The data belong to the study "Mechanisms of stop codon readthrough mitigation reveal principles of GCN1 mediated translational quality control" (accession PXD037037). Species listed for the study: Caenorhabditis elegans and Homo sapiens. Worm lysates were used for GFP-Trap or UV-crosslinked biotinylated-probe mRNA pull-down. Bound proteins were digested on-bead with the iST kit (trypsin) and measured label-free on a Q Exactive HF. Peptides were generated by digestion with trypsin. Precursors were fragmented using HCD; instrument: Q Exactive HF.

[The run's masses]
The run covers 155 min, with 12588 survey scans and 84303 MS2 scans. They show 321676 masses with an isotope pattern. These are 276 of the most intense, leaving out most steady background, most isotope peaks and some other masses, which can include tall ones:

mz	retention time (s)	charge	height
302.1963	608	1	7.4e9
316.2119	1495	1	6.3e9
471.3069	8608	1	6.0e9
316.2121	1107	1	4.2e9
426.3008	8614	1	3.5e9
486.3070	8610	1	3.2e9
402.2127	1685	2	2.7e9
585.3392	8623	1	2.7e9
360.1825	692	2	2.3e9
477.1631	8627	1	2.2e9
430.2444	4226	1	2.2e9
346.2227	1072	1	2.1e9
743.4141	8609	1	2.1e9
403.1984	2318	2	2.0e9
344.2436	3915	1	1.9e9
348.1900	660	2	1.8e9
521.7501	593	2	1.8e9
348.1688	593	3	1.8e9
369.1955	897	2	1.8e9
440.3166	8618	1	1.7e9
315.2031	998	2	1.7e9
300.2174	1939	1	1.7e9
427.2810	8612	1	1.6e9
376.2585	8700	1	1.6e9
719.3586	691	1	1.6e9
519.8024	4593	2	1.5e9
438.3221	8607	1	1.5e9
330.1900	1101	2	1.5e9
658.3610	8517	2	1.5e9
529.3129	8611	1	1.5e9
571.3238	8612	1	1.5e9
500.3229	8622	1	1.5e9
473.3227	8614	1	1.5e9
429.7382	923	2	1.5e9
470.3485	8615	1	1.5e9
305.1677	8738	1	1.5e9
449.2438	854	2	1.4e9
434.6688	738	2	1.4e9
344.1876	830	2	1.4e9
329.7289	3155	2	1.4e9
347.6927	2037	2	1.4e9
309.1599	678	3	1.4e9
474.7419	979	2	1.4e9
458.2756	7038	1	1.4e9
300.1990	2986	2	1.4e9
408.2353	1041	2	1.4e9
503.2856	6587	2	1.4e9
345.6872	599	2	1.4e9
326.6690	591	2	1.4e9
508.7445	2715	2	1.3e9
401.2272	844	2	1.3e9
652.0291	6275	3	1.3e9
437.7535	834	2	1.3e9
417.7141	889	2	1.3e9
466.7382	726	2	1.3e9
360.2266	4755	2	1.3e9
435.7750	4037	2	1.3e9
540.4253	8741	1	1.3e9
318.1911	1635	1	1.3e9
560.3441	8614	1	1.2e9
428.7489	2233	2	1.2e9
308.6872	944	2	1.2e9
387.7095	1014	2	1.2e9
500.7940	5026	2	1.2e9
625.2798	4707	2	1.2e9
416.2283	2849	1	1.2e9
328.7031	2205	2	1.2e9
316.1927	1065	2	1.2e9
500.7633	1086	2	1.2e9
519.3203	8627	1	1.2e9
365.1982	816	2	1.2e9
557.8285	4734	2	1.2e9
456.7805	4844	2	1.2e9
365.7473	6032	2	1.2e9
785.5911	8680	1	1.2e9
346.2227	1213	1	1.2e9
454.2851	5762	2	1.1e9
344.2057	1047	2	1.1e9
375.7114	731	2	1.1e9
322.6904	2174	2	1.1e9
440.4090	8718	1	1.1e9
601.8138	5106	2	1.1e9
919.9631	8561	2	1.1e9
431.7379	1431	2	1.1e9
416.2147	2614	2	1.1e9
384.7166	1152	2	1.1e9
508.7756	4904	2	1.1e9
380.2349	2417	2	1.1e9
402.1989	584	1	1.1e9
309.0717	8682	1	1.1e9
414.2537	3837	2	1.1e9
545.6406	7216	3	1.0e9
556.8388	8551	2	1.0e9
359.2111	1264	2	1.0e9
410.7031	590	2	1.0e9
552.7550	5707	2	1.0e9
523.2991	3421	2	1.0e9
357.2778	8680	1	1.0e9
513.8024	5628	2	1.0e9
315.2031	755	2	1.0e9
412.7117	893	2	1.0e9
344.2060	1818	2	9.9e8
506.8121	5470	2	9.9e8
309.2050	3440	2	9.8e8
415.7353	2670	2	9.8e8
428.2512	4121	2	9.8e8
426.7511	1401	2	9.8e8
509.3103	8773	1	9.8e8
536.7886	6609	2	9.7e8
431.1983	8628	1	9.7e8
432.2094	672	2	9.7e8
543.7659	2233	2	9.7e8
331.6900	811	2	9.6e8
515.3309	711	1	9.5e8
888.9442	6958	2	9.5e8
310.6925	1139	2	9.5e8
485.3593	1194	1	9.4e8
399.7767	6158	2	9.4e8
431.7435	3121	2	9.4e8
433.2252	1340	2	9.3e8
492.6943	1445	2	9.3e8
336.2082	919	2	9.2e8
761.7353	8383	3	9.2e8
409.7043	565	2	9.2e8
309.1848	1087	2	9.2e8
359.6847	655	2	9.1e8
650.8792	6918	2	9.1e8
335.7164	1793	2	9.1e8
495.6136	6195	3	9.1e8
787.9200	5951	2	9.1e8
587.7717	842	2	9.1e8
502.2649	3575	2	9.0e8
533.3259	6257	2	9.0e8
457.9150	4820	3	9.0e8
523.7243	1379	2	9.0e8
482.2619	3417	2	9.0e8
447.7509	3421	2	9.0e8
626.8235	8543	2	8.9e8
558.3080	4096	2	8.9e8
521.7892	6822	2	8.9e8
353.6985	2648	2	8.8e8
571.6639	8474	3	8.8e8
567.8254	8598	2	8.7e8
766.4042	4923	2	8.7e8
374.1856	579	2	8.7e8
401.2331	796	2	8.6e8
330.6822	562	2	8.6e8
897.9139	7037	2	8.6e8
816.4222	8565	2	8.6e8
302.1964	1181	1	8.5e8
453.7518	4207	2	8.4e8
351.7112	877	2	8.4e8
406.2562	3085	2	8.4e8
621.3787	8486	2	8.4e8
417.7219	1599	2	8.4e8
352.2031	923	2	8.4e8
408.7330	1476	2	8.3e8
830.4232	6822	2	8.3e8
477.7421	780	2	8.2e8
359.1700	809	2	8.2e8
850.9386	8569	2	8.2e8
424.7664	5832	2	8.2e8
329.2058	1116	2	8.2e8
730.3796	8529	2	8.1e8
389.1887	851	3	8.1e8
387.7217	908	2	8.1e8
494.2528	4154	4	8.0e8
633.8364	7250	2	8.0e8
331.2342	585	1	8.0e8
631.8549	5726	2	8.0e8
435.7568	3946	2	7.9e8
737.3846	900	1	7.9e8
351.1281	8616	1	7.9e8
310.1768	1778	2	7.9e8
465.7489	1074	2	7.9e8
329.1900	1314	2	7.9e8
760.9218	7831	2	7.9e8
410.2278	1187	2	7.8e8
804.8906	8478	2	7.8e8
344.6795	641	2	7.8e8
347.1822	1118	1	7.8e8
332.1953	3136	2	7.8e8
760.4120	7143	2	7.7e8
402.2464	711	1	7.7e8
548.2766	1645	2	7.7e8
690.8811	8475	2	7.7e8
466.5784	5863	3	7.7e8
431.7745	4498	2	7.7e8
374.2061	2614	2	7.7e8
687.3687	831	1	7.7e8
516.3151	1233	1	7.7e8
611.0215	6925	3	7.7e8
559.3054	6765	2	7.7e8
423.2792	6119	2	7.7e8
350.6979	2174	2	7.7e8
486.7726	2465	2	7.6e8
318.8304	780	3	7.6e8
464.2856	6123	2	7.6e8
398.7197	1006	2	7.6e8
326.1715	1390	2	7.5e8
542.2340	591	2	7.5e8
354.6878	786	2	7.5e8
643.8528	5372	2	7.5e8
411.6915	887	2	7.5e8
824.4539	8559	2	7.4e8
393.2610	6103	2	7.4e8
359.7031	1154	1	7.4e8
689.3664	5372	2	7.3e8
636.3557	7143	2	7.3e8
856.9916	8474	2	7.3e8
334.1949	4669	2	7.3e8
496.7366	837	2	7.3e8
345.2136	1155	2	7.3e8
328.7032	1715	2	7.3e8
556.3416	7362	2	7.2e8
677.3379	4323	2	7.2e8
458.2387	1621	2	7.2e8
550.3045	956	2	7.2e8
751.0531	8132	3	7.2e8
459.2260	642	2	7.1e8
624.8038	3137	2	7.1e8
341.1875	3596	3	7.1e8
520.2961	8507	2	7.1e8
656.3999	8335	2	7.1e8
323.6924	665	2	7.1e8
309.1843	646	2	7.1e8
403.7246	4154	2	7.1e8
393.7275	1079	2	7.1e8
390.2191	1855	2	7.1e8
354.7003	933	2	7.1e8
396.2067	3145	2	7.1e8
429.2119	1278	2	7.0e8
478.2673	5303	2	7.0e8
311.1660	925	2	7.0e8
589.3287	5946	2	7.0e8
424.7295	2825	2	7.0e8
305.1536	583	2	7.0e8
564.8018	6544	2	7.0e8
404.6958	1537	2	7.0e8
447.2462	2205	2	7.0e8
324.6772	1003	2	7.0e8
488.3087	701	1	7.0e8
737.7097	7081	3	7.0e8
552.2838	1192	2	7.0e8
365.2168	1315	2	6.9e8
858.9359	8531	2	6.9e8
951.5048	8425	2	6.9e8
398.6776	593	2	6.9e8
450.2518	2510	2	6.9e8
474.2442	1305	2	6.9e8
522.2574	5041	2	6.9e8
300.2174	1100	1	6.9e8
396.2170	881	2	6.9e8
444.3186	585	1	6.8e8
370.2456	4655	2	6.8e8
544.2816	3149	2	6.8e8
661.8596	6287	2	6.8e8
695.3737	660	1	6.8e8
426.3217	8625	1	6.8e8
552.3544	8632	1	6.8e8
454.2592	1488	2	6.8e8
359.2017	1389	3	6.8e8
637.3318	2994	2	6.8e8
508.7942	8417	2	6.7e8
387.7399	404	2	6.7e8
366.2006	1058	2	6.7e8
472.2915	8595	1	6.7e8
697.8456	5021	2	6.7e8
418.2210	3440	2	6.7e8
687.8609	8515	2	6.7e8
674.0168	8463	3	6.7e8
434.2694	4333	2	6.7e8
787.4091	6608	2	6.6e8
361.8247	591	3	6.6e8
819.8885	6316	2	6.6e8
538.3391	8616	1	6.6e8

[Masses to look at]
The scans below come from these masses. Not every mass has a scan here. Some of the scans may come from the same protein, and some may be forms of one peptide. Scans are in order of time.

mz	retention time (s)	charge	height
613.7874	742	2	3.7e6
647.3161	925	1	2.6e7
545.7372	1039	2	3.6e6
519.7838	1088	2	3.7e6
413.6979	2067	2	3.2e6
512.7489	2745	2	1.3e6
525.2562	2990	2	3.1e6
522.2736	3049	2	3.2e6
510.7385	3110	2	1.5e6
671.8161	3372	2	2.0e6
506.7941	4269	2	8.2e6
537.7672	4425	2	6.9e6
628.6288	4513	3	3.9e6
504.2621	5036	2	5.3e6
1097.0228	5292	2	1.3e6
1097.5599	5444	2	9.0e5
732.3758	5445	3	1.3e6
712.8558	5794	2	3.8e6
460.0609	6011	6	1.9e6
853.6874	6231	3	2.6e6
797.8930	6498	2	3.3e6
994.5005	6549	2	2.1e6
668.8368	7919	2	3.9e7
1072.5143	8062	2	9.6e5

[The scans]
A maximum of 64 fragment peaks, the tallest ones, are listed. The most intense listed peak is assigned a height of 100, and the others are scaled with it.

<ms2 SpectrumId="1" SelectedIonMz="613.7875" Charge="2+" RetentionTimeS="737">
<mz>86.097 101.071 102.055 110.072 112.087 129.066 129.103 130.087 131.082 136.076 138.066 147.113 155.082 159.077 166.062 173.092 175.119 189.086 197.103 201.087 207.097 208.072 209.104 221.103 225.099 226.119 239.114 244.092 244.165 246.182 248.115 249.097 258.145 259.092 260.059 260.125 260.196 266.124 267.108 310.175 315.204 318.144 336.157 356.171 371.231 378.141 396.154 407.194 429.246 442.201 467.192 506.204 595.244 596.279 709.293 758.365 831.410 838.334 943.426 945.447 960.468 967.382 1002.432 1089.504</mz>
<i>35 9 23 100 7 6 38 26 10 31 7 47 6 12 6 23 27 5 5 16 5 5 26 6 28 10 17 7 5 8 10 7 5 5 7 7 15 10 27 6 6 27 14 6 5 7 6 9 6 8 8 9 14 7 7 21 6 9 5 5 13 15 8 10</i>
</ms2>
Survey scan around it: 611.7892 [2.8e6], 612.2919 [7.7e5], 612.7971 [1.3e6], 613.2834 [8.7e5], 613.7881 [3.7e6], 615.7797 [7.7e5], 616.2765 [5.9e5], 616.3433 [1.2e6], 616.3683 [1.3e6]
Leading candidate: HEEAQNEEIK - 0.99
Matched peaks:
147.113,y1+ +K
260.196,y2+ +I
831.410,y7+
960.468,y8+ +E
1089.504,y9+ +E
267.108,b2+ +HE
396.154,b3+ +E
467.192,b4+ +A
595.244,b5+ +Q
709.293,b6+ +N
838.334,b7+ +E
967.382,b8+ +E
129.103,y1-H2O+
130.087,y1-NH3+
371.231,y3-H2O+
943.426,y8-NH3+
249.097,b2-H2O+
378.141,b3-H2O+
239.114,a2+
173.092,int(EA-CO)
201.087,int(EA)
244.092,int(NE)
259.092,int(EE)
86.097,imm L/I
101.071,imm Q
102.055,imm E
110.072,imm H

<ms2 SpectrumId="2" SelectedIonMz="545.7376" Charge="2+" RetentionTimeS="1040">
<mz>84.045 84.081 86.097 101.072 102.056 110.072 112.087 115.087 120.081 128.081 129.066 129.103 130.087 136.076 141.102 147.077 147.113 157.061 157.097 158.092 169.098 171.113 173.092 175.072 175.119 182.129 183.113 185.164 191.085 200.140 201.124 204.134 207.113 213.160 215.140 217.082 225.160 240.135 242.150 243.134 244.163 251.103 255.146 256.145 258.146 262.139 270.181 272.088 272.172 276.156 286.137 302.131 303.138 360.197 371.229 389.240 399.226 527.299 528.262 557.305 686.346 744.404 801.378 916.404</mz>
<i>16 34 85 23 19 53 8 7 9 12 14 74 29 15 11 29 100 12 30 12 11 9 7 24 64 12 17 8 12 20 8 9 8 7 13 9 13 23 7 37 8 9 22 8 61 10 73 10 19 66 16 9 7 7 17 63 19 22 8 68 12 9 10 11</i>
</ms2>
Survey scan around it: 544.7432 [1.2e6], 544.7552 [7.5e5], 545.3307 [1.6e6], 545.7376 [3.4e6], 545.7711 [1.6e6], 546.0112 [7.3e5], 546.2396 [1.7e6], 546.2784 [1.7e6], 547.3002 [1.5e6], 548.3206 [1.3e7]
Leading candidate: SSDDEPSTPR - 0.99
Matched peaks:
175.119,y1+ +R
272.172,y2+ +P
557.305,y5+ +PST
686.346,y6+ +E
801.378,y7+ +D
916.404,y8+ +D
175.072,b2+ +SS
158.092,y1-NH3+
255.146,y2-NH3+
157.061,b2-H2O+
272.088,b3-H2O+
147.077,a2+
84.045,imm E-H2O
102.056,imm E
112.087,imm R-NH3

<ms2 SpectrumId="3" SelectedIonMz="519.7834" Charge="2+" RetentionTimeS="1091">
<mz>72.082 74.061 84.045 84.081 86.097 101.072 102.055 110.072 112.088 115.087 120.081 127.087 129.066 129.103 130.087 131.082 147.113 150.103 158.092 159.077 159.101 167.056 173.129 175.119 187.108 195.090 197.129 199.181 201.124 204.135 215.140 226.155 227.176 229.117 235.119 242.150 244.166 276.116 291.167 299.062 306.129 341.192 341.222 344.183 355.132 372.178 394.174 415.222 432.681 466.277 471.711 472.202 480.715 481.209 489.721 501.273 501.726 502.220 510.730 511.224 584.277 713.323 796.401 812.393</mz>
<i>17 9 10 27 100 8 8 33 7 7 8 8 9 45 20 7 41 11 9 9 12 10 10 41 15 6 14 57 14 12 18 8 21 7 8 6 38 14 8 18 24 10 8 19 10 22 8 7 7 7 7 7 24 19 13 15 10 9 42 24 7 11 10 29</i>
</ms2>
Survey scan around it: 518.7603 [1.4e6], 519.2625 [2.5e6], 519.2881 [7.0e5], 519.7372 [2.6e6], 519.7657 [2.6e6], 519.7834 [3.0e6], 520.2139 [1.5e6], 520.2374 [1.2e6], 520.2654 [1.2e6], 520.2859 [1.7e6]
Leading candidate: IIVENEHGK - 0.99
Matched peaks:
147.113,y1+ +K
204.135,y2+ +G
341.192,y3+ +H
584.277,y5+ +NE
713.323,y6+ +E
812.393,y7+ +V
227.176,b2+ +II
129.103,y1-H2O+
130.087,y1-NH3+
187.108,y2-NH3+
199.181,a2+
472.202,int(VENE)
72.082,imm V
84.045,imm E-H2O
84.081,imm K-NH3
86.097,imm L/I
102.055,imm E
110.072,imm H

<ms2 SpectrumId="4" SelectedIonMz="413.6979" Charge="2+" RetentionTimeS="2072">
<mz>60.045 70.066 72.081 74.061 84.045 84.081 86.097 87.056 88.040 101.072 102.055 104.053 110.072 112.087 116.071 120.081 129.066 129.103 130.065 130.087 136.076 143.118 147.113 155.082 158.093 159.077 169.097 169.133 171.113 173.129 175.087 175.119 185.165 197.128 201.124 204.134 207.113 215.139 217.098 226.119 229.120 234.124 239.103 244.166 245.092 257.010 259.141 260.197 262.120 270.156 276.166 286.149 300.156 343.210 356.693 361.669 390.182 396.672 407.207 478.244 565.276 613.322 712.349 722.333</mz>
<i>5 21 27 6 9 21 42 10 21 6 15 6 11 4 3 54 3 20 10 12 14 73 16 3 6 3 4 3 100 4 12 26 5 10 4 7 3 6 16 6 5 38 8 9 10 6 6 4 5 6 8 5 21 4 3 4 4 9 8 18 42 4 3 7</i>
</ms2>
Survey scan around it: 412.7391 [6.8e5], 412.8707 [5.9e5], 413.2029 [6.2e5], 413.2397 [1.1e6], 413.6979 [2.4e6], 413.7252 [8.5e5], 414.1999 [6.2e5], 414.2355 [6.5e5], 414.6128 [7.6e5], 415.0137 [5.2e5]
Leading candidate: NFSAMTR - 0.99
Matched peaks:
175.119,y1+ +R
276.166,y2+ +T
407.207,y3+ +M
478.244,y4+ +A
565.276,y5+ +S
712.349,y6+ +F
262.120,b2+ +NF
158.093,y1-NH3+
259.141,y2-NH3+
390.182,y3-NH3+
245.092,b2-NH3+
87.056,a1+
234.124,a2+
60.045,imm S
74.061,imm T
104.053,imm M
112.087,imm R-NH3
120.081,imm F

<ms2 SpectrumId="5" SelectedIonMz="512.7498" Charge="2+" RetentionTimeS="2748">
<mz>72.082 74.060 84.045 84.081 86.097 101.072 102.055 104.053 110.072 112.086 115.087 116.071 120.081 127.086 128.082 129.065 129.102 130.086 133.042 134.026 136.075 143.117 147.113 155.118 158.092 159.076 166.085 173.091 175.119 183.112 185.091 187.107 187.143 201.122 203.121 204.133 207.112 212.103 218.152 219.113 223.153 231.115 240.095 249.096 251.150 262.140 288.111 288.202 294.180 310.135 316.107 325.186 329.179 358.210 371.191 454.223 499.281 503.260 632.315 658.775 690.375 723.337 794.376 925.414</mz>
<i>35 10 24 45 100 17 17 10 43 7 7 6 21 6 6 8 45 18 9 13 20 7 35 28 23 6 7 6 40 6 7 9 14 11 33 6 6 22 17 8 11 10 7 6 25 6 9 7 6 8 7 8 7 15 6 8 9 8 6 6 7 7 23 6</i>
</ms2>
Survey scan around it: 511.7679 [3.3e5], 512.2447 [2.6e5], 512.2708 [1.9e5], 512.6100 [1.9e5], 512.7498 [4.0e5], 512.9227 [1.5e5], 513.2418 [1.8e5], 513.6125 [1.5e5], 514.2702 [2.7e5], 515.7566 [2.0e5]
Leading candidate: VMAENTFGR - 0.95
Matched peaks:
175.119,y1+ +R
723.337,y6+
794.376,y7+ +A
925.414,y8+ +M
231.115,b2+ +VM
158.092,y1-NH3+
203.121,a2+
72.082,imm V
74.060,imm T
84.045,imm E-H2O
102.055,imm E
104.053,imm M
112.086,imm R-NH3
120.081,imm F

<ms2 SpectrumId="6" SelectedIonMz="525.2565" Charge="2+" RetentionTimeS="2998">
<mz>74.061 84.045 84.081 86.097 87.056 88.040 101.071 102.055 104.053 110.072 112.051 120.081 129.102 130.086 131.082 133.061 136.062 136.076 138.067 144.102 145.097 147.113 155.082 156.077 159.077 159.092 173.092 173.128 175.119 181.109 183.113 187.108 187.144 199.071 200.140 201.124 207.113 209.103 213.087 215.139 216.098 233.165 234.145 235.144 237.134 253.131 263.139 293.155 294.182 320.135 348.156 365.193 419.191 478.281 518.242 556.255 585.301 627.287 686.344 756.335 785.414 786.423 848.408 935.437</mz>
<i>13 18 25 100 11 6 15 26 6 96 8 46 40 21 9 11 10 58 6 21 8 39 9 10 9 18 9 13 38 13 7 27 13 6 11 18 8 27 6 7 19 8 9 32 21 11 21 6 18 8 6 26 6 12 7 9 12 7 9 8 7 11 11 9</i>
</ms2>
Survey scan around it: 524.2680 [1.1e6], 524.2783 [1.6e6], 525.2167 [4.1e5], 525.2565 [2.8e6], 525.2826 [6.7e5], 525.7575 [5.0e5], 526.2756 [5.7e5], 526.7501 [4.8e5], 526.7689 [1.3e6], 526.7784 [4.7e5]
Leading candidate: HAEFAAEFK - 0.99
Matched peaks:
147.113,y1+ +K
294.182,y2+ +F
209.103,b2+ +HA
556.255,b5+ +EFA
627.287,b6+ +A
756.335,b7+ +E
129.102,y1-H2O+
130.086,y1-NH3+
320.135,b3-H2O+
181.109,a2+
348.156,int(AEF)
419.191,int(AEFA)
84.045,imm E-H2O
84.081,imm K-NH3
102.055,imm E
110.072,imm H
120.081,imm F

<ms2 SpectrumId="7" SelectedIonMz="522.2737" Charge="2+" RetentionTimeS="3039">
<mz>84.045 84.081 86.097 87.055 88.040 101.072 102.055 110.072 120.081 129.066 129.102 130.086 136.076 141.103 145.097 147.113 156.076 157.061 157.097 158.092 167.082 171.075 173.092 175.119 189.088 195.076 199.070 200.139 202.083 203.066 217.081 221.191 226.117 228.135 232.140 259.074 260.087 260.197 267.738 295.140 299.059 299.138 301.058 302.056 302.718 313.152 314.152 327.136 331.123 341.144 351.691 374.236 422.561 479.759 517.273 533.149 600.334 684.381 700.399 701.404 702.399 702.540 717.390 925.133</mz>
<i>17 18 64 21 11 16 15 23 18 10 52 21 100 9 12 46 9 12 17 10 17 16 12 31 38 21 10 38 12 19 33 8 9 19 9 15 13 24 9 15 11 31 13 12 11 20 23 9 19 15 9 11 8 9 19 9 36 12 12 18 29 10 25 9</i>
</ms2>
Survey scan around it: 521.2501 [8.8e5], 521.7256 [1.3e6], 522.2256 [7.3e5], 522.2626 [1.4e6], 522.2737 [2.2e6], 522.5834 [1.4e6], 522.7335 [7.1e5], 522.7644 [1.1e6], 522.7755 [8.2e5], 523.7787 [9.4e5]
Leading candidate: SENLPENLK - 0.99
Matched peaks:
147.113,y1+ +K
260.197,y2+ +L
374.236,y3+ +N
600.334,y5+ +PE
217.081,b2+ +SE
331.123,b3+ +N
129.102,y1-H2O+
130.086,y1-NH3+
199.070,b2-H2O+
189.088,a2+
341.144,int(PEN)
84.045,imm E-H2O
84.081,imm K-NH3
86.097,imm L/I
87.055,imm N
102.055,imm E

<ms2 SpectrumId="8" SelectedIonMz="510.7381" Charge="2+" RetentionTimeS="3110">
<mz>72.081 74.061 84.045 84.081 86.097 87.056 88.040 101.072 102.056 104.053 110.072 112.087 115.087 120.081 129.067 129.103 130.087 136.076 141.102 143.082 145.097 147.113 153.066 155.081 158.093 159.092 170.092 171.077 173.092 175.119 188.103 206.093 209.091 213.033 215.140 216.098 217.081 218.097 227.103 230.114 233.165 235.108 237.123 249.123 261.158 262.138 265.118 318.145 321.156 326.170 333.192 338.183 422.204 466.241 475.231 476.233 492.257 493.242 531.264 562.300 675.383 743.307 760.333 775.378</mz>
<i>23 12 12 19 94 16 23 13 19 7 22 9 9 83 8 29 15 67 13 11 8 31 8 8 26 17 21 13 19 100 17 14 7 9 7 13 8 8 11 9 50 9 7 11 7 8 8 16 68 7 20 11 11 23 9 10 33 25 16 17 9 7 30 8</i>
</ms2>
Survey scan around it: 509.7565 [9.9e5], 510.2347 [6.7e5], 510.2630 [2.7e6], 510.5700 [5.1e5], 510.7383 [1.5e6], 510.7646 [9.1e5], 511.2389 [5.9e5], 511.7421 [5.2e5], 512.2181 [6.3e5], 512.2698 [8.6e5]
Leading candidate: NMDAIDVDK - 0.98
Matched peaks:
147.113,y1+ +K
262.138,y2+ +D
476.233,y4+ +DV
775.378,y7+ +DAI
129.103,y1-H2O+
130.087,y1-NH3+
87.056,a1+
218.097,a2+
72.081,imm V
84.081,imm K-NH3
86.097,imm L/I
88.040,imm D
104.053,imm M

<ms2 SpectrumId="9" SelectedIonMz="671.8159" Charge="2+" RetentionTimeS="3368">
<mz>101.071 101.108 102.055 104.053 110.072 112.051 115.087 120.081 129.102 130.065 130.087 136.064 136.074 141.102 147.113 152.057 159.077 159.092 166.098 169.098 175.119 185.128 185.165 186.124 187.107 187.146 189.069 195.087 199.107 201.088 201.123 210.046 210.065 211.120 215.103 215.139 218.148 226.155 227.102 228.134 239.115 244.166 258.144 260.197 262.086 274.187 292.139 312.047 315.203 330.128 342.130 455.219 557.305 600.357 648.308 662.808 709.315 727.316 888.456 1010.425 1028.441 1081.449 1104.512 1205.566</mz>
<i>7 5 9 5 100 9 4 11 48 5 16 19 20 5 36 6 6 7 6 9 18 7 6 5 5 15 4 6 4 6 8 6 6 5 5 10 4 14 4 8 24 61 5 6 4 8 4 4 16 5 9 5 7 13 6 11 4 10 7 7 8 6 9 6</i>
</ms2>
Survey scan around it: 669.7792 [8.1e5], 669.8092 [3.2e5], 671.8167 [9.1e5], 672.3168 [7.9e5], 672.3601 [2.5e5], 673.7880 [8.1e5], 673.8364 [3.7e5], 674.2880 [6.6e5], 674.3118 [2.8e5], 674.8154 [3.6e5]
Leading candidate: HTC(+57.02)TLNWDAPK - 0.99
Matched peaks:
147.113,y1+ +K
244.166,y2+ +P
315.203,y3+ +A
1104.512,y9+
1205.566,y10+ +T
239.115,b2+ +HT
727.316,b6+
129.102,y1-H2O+
130.087,y1-NH3+
226.155,y2-H2O+
709.315,b6-H2O+
1010.425,b8-H2O+
1081.449,b9-H2O+
211.120,a2+
662.808,parent-H2O++
141.102,int(AP-CO)
169.098,int(AP)
187.146,int(TL-CO)
215.139,int(TL)
228.134,int(LN)
262.086,int(TC(+57.02))
101.108,imm K
110.072,imm H
159.092,imm W

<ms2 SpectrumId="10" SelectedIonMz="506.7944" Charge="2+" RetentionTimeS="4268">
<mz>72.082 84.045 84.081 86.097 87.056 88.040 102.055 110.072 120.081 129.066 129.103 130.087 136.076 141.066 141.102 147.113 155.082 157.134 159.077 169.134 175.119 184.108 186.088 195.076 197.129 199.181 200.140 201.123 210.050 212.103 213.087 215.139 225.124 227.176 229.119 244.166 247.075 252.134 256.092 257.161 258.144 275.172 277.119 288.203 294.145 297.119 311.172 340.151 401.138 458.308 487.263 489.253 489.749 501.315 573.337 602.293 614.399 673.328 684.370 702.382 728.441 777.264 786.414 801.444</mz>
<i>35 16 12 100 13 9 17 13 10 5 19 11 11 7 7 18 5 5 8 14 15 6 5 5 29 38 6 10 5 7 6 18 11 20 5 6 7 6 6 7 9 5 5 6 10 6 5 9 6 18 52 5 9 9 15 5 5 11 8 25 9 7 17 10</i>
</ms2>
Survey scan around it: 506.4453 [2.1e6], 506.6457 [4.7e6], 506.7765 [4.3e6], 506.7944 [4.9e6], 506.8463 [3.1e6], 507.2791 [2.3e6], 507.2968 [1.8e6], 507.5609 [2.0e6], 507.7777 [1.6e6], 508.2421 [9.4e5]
Leading candidate: LLLADPNTR - 0.98
Matched peaks:
175.119,y1+ +R
487.263,y4+ +PNT
602.293,y5+ +D
673.328,y6+ +A
786.414,y7+ +L
227.176,b2+ +LL
199.181,a2+
86.097,imm L/I
87.056,imm N
88.040,imm D
Likely co-fragmented peptide: NPVEDGILR (2+), giving b2+ 212.103, y2+ 288.203, b3+ 311.172, y4+ 458.308, y5+ 573.337, y6+ 702.382, y7+ 801.444

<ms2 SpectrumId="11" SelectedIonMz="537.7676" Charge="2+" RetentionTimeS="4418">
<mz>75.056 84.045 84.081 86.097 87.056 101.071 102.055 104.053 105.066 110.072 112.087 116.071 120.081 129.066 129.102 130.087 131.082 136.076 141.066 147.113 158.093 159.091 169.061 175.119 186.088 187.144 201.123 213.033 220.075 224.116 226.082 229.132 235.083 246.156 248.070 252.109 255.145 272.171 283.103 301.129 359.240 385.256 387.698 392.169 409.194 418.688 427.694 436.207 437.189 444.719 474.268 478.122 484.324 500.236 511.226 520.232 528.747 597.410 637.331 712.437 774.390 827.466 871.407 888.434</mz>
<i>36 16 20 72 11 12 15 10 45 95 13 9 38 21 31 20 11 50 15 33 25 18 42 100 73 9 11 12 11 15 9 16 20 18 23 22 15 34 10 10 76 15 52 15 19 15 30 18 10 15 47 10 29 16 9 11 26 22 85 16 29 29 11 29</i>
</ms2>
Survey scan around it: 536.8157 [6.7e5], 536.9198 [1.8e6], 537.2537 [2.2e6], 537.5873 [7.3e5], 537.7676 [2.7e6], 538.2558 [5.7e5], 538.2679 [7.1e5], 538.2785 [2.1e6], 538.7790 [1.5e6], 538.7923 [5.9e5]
Leading candidate: SC(+57.02)DDIVIPR - 0.99
Matched peaks:
175.119,y1+ +R
272.171,y2+ +P
385.256,y3+ +I
484.324,y4+ +V
597.410,y5+ +I
712.437,y6+ +D
827.466,y7+ +D
248.070,b2+ +SC(+57.02)
478.122,b4+ +DD
158.093,y1-NH3+
255.145,y2-NH3+
220.075,a2+
86.097,imm L/I
112.087,imm R-NH3

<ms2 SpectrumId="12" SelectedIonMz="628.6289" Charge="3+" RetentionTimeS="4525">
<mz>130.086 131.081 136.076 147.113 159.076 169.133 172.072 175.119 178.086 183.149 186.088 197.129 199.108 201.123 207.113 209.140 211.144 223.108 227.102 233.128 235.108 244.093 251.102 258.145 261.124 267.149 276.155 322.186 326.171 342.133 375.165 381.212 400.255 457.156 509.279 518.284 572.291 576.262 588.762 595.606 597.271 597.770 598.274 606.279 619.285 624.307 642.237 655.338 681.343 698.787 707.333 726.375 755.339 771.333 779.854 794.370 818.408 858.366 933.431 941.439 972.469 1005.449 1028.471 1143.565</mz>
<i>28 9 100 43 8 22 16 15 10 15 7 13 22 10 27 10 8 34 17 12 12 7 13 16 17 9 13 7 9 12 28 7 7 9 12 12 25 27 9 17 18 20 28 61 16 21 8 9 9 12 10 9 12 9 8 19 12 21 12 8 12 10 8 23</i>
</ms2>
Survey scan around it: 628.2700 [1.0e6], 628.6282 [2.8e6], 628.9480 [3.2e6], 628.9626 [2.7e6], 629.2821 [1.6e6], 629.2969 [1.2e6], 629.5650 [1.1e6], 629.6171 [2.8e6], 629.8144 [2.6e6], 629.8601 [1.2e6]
Leading candidate: VPEDDGGAPIDHYEIEK - 0.99
Matched peaks:
147.113,y1+ +K
276.155,y2+ +E
518.284,y4+ +EI
681.343,y5+ +Y
818.408,y6+ +H
933.431,y7+ +D
1143.565,y9+ +PI
572.291,y9++
779.854,y14++
595.606,y16+++ +PE
197.129,b2+ +VP
326.171,b3+ +E
130.086,y1-NH3+
258.145,y2-H2O+
771.333,y14-NH3++
169.133,a2+
186.088,int(GGA)
342.133,int(PED)
457.156,int(PEDD)
755.339,int(PIDHYE)
136.076,imm Y

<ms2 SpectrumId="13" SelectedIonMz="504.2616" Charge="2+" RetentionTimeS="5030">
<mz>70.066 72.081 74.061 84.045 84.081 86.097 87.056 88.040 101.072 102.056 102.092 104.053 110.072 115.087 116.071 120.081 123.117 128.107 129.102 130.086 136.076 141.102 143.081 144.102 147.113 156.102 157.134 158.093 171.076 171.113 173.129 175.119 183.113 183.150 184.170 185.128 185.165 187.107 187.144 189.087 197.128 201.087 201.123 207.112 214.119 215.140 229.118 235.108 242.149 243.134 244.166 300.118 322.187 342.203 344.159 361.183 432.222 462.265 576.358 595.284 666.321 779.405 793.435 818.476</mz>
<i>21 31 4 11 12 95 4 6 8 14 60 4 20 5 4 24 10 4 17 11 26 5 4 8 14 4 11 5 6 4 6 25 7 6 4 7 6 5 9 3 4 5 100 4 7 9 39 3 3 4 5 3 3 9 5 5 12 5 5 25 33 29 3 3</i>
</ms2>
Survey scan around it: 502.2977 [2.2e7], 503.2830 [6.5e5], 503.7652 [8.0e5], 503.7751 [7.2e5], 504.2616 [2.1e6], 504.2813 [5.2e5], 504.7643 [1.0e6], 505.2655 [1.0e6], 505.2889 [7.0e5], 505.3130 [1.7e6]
Leading candidate: DILAYAGER - 0.99
Matched peaks:
175.119,y1+ +R
361.183,y3+ +GE
432.222,y4+ +A
595.284,y5+ +Y
666.321,y6+ +A
779.405,y7+ +L
229.118,b2+ +DI
342.203,b3+ +L
158.093,y1-NH3+
344.159,y3-NH3+
88.040,a1+
201.123,a2+
157.134,int(LA-CO)
185.128,int(LA)
207.112,int(AY-CO)
235.108,int(AY)
84.045,imm E-H2O
86.097,imm L/I
102.056,imm E
136.076,imm Y

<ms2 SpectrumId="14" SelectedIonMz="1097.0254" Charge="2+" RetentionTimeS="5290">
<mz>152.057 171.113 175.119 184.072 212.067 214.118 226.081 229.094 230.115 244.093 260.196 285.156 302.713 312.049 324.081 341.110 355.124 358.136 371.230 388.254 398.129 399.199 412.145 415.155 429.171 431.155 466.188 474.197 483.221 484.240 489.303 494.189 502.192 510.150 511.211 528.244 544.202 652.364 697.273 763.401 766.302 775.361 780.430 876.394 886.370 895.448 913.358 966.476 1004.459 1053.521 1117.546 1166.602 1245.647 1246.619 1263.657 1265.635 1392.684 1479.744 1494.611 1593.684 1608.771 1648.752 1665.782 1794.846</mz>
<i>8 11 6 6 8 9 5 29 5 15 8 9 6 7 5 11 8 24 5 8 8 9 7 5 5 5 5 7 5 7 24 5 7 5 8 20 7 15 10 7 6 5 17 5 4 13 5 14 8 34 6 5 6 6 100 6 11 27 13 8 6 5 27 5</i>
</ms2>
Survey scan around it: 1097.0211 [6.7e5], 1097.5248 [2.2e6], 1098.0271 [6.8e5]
Leading candidate: AVNNEGESEPLSADQYTQIK - 0.99
Matched peaks:
260.196,y2+ +IK
388.254,y3+ +Q
489.303,y4+ +T
652.364,y5+ +Y
780.430,y6+ +Q
895.448,y7+ +D
966.476,y8+ +A
1053.521,y9+ +S
1166.602,y10+ +L
1263.657,y11+ +P
1392.684,y12+ +E
1479.744,y13+ +S
1608.771,y14+ +E
1665.782,y15+ +G
1794.846,y16+ +E
171.113,b2+ +AV
285.156,b3+ +N
399.199,b4+ +N
528.244,b5+ +E
371.230,y3-NH3+
763.401,y6-NH3+
1245.647,y11-H2O+
1246.619,y11-NH3+
1648.752,y15-NH3+
511.211,b5-NH3+
697.273,b7-NH3+
913.358,b9-NH3+
214.118,int(VN)
226.081,int(NE-H2O)
229.094,int(NN)
230.115,int(TQ)
244.093,int(NE)
358.136,int(NNE)
415.155,int(NNEG)
484.240,int(PLSAD)

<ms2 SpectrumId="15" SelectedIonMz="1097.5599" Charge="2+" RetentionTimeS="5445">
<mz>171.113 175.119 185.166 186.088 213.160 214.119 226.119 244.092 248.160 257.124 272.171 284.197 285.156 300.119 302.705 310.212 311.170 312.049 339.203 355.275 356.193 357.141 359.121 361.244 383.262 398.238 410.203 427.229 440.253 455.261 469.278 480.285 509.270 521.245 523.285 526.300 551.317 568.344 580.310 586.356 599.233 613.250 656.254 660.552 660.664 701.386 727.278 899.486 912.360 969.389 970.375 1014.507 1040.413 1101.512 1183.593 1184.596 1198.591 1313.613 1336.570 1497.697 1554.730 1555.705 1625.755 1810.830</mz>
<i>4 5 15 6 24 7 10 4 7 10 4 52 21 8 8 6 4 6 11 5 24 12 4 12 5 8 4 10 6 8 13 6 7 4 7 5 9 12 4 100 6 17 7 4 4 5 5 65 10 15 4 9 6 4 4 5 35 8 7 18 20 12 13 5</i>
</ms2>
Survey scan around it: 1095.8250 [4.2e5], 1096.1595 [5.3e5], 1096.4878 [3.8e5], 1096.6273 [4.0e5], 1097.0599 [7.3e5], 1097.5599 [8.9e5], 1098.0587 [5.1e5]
Leading candidate: VIAVNAAGPSDPSDPTDPQITK as its M+1 isotope - 0.99
Matched peaks:
248.160,y2+ +TK
361.244,y3+ +I
586.356,y5+ +PQ
701.386,y6+ +D
899.486,y8+ +PT
1014.507,y9+ +D
1198.591,y11+ +PS
1313.613,y12+ +D
1497.697,y14+ +PS
1554.730,y15+ +G
1625.755,y16+ +A
1810.830,y18+ +NA
213.160,b2+ +VI
284.197,b3+ +A
383.262,b4+ +V
568.344,b6+ +NA
480.285,b5-NH3+
551.317,b6-NH3+
185.166,a2+
171.113,int(AV)
186.088,int(NA)
214.119,int(VN)
226.119,int(PQ)
257.124,int(NAA)
285.156,int(AVN)
300.119,int(PSD)
339.203,int(PQI)
356.193,int(AVNA)
357.141,int(GPSD)
398.238,int(IAVN)
440.253,int(PQIT)
599.233,int(PSDPSD)

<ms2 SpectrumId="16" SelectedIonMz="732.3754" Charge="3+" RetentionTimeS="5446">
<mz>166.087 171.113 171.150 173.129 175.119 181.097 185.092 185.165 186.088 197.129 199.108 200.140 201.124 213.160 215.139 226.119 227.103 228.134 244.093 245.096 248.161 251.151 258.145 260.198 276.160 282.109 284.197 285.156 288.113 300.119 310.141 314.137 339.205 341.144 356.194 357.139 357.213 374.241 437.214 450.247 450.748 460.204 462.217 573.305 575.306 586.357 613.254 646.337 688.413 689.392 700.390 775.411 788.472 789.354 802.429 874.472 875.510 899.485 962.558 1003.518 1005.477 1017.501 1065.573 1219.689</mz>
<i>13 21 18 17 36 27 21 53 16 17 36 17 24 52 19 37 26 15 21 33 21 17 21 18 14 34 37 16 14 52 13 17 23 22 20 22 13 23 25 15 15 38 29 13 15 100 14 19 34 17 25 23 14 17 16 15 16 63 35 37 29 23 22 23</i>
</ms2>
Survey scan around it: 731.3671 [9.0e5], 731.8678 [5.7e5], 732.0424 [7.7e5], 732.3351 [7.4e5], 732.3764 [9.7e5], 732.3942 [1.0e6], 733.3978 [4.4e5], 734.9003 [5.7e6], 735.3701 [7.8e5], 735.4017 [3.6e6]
Leading candidate: VIAVNAAGPSDPSDPTDPQITK as its M+2 isotope - 0.90
Matched peaks:
248.161,y2+ +TK
586.357,y5+ +PQI
802.429,y7+ +TD
899.485,y8+ +P
450.247,y8++
213.160,b2+ +VI
284.197,b3+ +A
185.165,a2+
226.119,int(AGP)
282.109,int(PSD-H2O)
285.156,int(AVN)
300.119,int(PSD)
314.137,int(DPT)
339.205,int(PQI)
341.144,int(DPQ)
356.194,int(AVNA)
357.139,int(GPSD)
450.748,y8++ iso1

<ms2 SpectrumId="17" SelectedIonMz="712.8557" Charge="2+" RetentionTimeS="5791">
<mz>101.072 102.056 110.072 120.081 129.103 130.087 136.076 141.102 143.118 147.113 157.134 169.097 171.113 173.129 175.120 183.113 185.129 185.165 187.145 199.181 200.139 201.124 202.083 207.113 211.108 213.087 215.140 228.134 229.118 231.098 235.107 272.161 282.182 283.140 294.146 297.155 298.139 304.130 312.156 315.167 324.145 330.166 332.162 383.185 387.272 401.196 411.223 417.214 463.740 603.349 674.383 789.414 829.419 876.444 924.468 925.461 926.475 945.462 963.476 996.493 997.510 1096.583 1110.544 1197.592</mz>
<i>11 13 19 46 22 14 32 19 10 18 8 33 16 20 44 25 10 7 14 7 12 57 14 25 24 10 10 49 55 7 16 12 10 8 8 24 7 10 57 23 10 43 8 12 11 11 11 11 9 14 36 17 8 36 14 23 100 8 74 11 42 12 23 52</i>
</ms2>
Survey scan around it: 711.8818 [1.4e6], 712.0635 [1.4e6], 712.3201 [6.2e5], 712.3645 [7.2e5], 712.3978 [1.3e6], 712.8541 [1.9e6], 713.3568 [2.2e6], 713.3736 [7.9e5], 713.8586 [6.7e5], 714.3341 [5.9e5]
Leading candidate: LNSFSSDASELVR - 0.99
Matched peaks:
175.120,y1+ +R
387.272,y3+ +LV
603.349,y5+ +SE
674.383,y6+ +A
789.414,y7+ +D
876.444,y8+ +S
963.476,y9+ +S
1110.544,y10+ +F
228.134,b2+ +LN
315.167,b3+ +S
945.462,y9-H2O+
211.108,b2-NH3+
297.155,b3-H2O+
298.139,b3-NH3+
200.139,a2+
312.156,int(SEL-H2O)
330.166,int(SEL)
102.056,imm E
120.081,imm F

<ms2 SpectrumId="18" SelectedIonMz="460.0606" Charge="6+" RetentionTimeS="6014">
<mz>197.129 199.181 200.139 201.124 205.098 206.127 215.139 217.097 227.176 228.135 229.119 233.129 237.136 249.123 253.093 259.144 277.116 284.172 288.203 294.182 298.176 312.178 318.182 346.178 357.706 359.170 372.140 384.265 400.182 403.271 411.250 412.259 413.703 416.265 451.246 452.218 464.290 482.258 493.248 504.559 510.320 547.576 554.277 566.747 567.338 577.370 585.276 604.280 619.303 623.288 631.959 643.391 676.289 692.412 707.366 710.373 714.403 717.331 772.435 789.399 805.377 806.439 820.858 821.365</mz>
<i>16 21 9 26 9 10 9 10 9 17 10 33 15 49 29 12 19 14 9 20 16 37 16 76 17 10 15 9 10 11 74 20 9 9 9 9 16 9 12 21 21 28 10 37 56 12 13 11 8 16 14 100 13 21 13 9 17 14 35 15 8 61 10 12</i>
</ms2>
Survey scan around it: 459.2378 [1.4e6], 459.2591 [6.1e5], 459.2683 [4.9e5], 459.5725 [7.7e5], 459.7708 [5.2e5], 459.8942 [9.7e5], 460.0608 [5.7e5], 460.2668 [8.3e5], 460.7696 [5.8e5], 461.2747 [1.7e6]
Leading candidate: HDHVLDHYDIHEELGTGAFGVVHR as its M+2 isotope - 0.99
Matched peaks:
312.178,y2+ +HR
411.250,y3+ +V
206.127,y3++
510.320,y4+ +V
567.338,y5+ +G
284.172,y5++
714.403,y6+ +F
357.706,y6++
253.093,b2+ +HD
717.331,b6+
359.170,b6++
566.747,b9++ +HYD
623.288,b10++ +I
504.559,b12+++ +HE
820.858,b13++ +E
547.576,b13+++
585.276,b14+++ +L
604.280,b15+++ +G
372.140,b3-H2O+
821.365,b13++ iso1

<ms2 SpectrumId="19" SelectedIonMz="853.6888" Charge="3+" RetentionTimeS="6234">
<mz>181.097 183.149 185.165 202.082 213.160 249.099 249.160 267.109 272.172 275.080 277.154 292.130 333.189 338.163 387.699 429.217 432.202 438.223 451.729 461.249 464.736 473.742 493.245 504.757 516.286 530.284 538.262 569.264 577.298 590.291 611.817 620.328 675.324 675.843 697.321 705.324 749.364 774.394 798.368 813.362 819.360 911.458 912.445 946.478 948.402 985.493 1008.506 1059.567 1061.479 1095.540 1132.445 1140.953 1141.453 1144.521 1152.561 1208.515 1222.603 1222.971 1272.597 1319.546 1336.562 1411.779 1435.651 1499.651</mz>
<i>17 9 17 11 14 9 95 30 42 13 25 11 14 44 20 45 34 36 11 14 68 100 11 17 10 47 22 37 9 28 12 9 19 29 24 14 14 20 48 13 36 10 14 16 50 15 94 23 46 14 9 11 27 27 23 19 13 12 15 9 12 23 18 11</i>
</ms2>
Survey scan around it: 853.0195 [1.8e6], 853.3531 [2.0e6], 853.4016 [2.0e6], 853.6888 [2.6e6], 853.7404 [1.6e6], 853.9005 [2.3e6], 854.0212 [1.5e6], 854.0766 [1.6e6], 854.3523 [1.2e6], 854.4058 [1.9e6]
Leading candidate: unassigned

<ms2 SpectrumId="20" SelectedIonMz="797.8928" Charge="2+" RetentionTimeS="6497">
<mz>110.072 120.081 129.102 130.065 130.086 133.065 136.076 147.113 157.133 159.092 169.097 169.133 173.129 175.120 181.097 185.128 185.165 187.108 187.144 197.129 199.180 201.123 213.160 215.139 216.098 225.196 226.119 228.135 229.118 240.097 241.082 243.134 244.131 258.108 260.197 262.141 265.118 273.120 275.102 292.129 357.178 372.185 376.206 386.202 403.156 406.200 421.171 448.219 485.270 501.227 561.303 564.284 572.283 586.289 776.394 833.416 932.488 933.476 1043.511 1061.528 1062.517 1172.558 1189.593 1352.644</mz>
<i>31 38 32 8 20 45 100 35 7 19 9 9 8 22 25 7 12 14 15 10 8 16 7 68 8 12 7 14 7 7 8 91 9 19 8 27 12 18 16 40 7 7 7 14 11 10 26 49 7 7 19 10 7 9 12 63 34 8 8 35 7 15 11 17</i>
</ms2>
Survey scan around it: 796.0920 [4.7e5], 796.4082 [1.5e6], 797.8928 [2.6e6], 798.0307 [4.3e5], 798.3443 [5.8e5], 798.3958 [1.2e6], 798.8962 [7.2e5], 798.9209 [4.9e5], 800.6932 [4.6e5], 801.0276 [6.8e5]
Leading candidate: IEYQEVGSQIWDK - 0.99
Matched peaks:
147.113,y1+ +K
262.141,y2+ +D
448.219,y3+ +W
561.303,y4+ +I
776.394,y6+ +SQ
833.416,y7+ +G
932.488,y8+ +V
1061.528,y9+ +E
1189.593,y10+ +Q
1352.644,y11+ +Y
243.134,b2+ +IE
406.200,b3+ +Y
129.102,y1-H2O+
130.086,y1-NH3+
244.131,y2-H2O+
1043.511,y9-H2O+
1172.558,y10-NH3+
586.289,y10-H2O++
215.139,a2+
201.123,int(EV-CO)
216.098,int(SQ)
229.118,int(EV)
240.097,int(QE-H2O)
258.108,int(QE)
273.120,int(GSQ)
292.129,int(YQ)
357.178,int(QEV)
386.202,int(GSQI)
421.171,int(EYQ)
136.076,imm Y
159.092,imm W

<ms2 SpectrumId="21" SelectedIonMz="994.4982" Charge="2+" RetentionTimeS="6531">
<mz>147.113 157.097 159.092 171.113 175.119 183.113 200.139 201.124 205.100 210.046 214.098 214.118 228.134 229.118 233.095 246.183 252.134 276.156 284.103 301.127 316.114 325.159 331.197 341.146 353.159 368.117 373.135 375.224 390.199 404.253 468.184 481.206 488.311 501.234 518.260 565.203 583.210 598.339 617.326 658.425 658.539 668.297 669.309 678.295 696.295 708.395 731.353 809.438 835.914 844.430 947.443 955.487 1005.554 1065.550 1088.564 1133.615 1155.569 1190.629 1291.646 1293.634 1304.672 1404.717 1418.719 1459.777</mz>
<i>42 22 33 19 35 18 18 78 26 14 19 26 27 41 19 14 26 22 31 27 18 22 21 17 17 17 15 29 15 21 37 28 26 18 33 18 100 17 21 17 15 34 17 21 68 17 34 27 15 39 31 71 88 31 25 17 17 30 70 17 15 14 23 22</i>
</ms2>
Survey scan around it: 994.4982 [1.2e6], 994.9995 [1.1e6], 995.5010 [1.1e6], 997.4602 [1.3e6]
Leading candidate: WNPTANNGGAPVTGYIVEK - 0.99
Matched peaks:
147.113,y1+ +K
276.156,y2+ +E
375.224,y3+ +V
488.311,y4+ +I
708.395,y6+ +GY
809.438,y7+ +T
1005.554,y9+ +PV
1133.615,y11+ +GA
1190.629,y12+ +G
1304.672,y13+ +N
1418.719,y14+ +N
844.430,y17++ +PTA
301.127,b2+ +WN
835.914,y17-NH3++
284.103,b2-NH3+
518.260,int(PVTGY)
159.092,imm W

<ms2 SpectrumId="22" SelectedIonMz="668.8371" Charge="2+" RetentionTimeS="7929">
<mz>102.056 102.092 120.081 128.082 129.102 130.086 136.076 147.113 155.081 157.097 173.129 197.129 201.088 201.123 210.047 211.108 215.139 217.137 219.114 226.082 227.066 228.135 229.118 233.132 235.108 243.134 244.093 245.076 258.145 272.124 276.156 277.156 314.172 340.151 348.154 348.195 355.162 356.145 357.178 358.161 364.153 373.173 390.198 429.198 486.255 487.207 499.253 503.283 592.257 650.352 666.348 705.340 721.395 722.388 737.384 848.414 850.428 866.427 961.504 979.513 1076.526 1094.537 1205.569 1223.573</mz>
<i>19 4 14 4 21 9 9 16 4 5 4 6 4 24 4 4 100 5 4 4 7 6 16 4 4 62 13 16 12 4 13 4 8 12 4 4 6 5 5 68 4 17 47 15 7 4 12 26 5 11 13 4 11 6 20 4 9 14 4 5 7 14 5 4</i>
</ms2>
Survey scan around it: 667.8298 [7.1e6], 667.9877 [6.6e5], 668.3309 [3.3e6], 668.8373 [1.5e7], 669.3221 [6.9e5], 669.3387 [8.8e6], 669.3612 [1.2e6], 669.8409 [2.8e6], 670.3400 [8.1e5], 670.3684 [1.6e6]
Leading candidate: not identified

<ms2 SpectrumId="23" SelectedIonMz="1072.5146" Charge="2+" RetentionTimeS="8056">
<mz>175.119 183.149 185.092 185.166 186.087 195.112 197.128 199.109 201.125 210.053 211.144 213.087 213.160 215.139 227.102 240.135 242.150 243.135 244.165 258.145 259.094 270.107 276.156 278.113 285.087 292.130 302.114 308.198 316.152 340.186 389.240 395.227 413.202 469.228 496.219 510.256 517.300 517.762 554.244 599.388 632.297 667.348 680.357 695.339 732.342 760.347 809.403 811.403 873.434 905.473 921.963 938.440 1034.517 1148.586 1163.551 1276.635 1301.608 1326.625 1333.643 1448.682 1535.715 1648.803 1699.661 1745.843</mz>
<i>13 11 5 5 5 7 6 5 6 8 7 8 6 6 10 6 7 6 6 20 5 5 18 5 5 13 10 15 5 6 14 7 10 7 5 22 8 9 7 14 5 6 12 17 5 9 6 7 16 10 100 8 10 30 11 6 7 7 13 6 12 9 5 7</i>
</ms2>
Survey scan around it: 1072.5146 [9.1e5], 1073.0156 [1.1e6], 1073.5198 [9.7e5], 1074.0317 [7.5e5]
Leading candidate: WDPPLSDGGAPIEEYQIEK - 0.99
Matched peaks:
276.156,y2+ +EK
389.240,y3+ +I
517.300,y4+ +Q
680.357,y5+ +Y
809.403,y6+ +E
938.440,y7+ +E
1148.586,y9+ +PI
1276.635,y11+ +GA
1333.643,y12+ +G
667.348,y12++
1448.682,y13+ +D
1535.715,y14+ +S
1648.803,y15+ +L
1745.843,y16+ +P
873.434,y16++
921.963,y17++ +P
302.114,b2+ +WD
496.219,b4+ +PP
258.145,y2-H2O+
1034.517,y8-NH3+
183.149,int(PL-CO)
185.092,int(DP-CO)
186.087,int(GGA)
195.112,int(PP)
201.125,int(LS)
211.144,int(PL)
213.087,int(DP)
215.139,int(IE-CO)
242.150,int(QI)
243.135,int(IE)
259.094,int(EE)
292.130,int(YQ)
308.198,int(PPL)
316.152,int(LSD)
340.186,int(PIE)
395.227,int(PPLS)
413.202,int(PLSD)
469.228,int(PIEE)
510.256,int(PPLSD)
760.347,int(PIEEYQ)

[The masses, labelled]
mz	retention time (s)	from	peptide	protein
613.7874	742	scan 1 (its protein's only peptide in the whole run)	HEEAQNEEIK	Cation efflux protein cytoplasmic domain-containing protein (Q20864) (rests on one peptide)
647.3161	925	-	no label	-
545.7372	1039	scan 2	SSDDEPSTPR	unc-22
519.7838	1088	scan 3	IIVENEHGK	unc-22
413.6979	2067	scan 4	NFSAMTR	mdh-1
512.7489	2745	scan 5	VMAENTFGR	unc-22
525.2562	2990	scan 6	HAEFAAEFK	ugt-7
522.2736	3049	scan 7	SENLPENLK	ugt-7
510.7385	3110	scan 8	NMDAIDVDK	unc-22
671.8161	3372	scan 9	HTC(+57.02)TLNWDAPK	unc-22
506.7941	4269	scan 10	LLLADPNTR	unc-22
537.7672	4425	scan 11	SC(+57.02)DDIVIPR	mfsd-12
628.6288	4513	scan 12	VPEDDGGAPIDHYEIEK	unc-22
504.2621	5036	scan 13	DILAYAGER	unc-22
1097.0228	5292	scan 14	AVNNEGESEPLSADQYTQIK	unc-22
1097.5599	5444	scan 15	VIAVNAAGPSDPSDPTDPQITK as its M+1 isotope	unc-22
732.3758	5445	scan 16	VIAVNAAGPSDPSDPTDPQITK as its M+2 isotope	unc-22
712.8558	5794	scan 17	LNSFSSDASELVR	mfsd-12
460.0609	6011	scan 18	HDHVLDHYDIHEELGTGAFGVVHR as its M+2 isotope	unc-22
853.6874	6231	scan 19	no label	-
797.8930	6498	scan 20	IEYQEVGSQIWDK	unc-22
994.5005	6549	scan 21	WNPTANNGGAPVTGYIVEK	unc-22
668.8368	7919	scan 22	no label	-
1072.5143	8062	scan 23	WDPPLSDGGAPIEEYQIEK	unc-22

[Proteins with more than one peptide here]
- Scans 2, 3, 5, 8, 9, 10, 12, 13, 14, 15, 16, 18, 20, 21 and 23: 14 peptides of Twitchin (unc-22, Q23551). These scans cover residues 825-834, 1699-1707, 1967-1986, 2503-2519, 2892-2910, 3930-3938, 4071-4089, 4123-4144, 4317-4325, 4550-4560, 4572-4584, 5143-5151, 6254-6277 and 6496-6504 of its 7158 residues.
- Scans 6 and 7: 2 peptides of glucuronosyltransferase (ugt-7, O16243). These scans cover residues 284-292 and 468-476 of its 530 residues.
- Scans 11 and 17: 2 peptides of Major facilitator superfamily domain-containing protein 12 (mfsd-12, Q19498). These scans cover residues 15-23 and 257-269 of its 501 residues.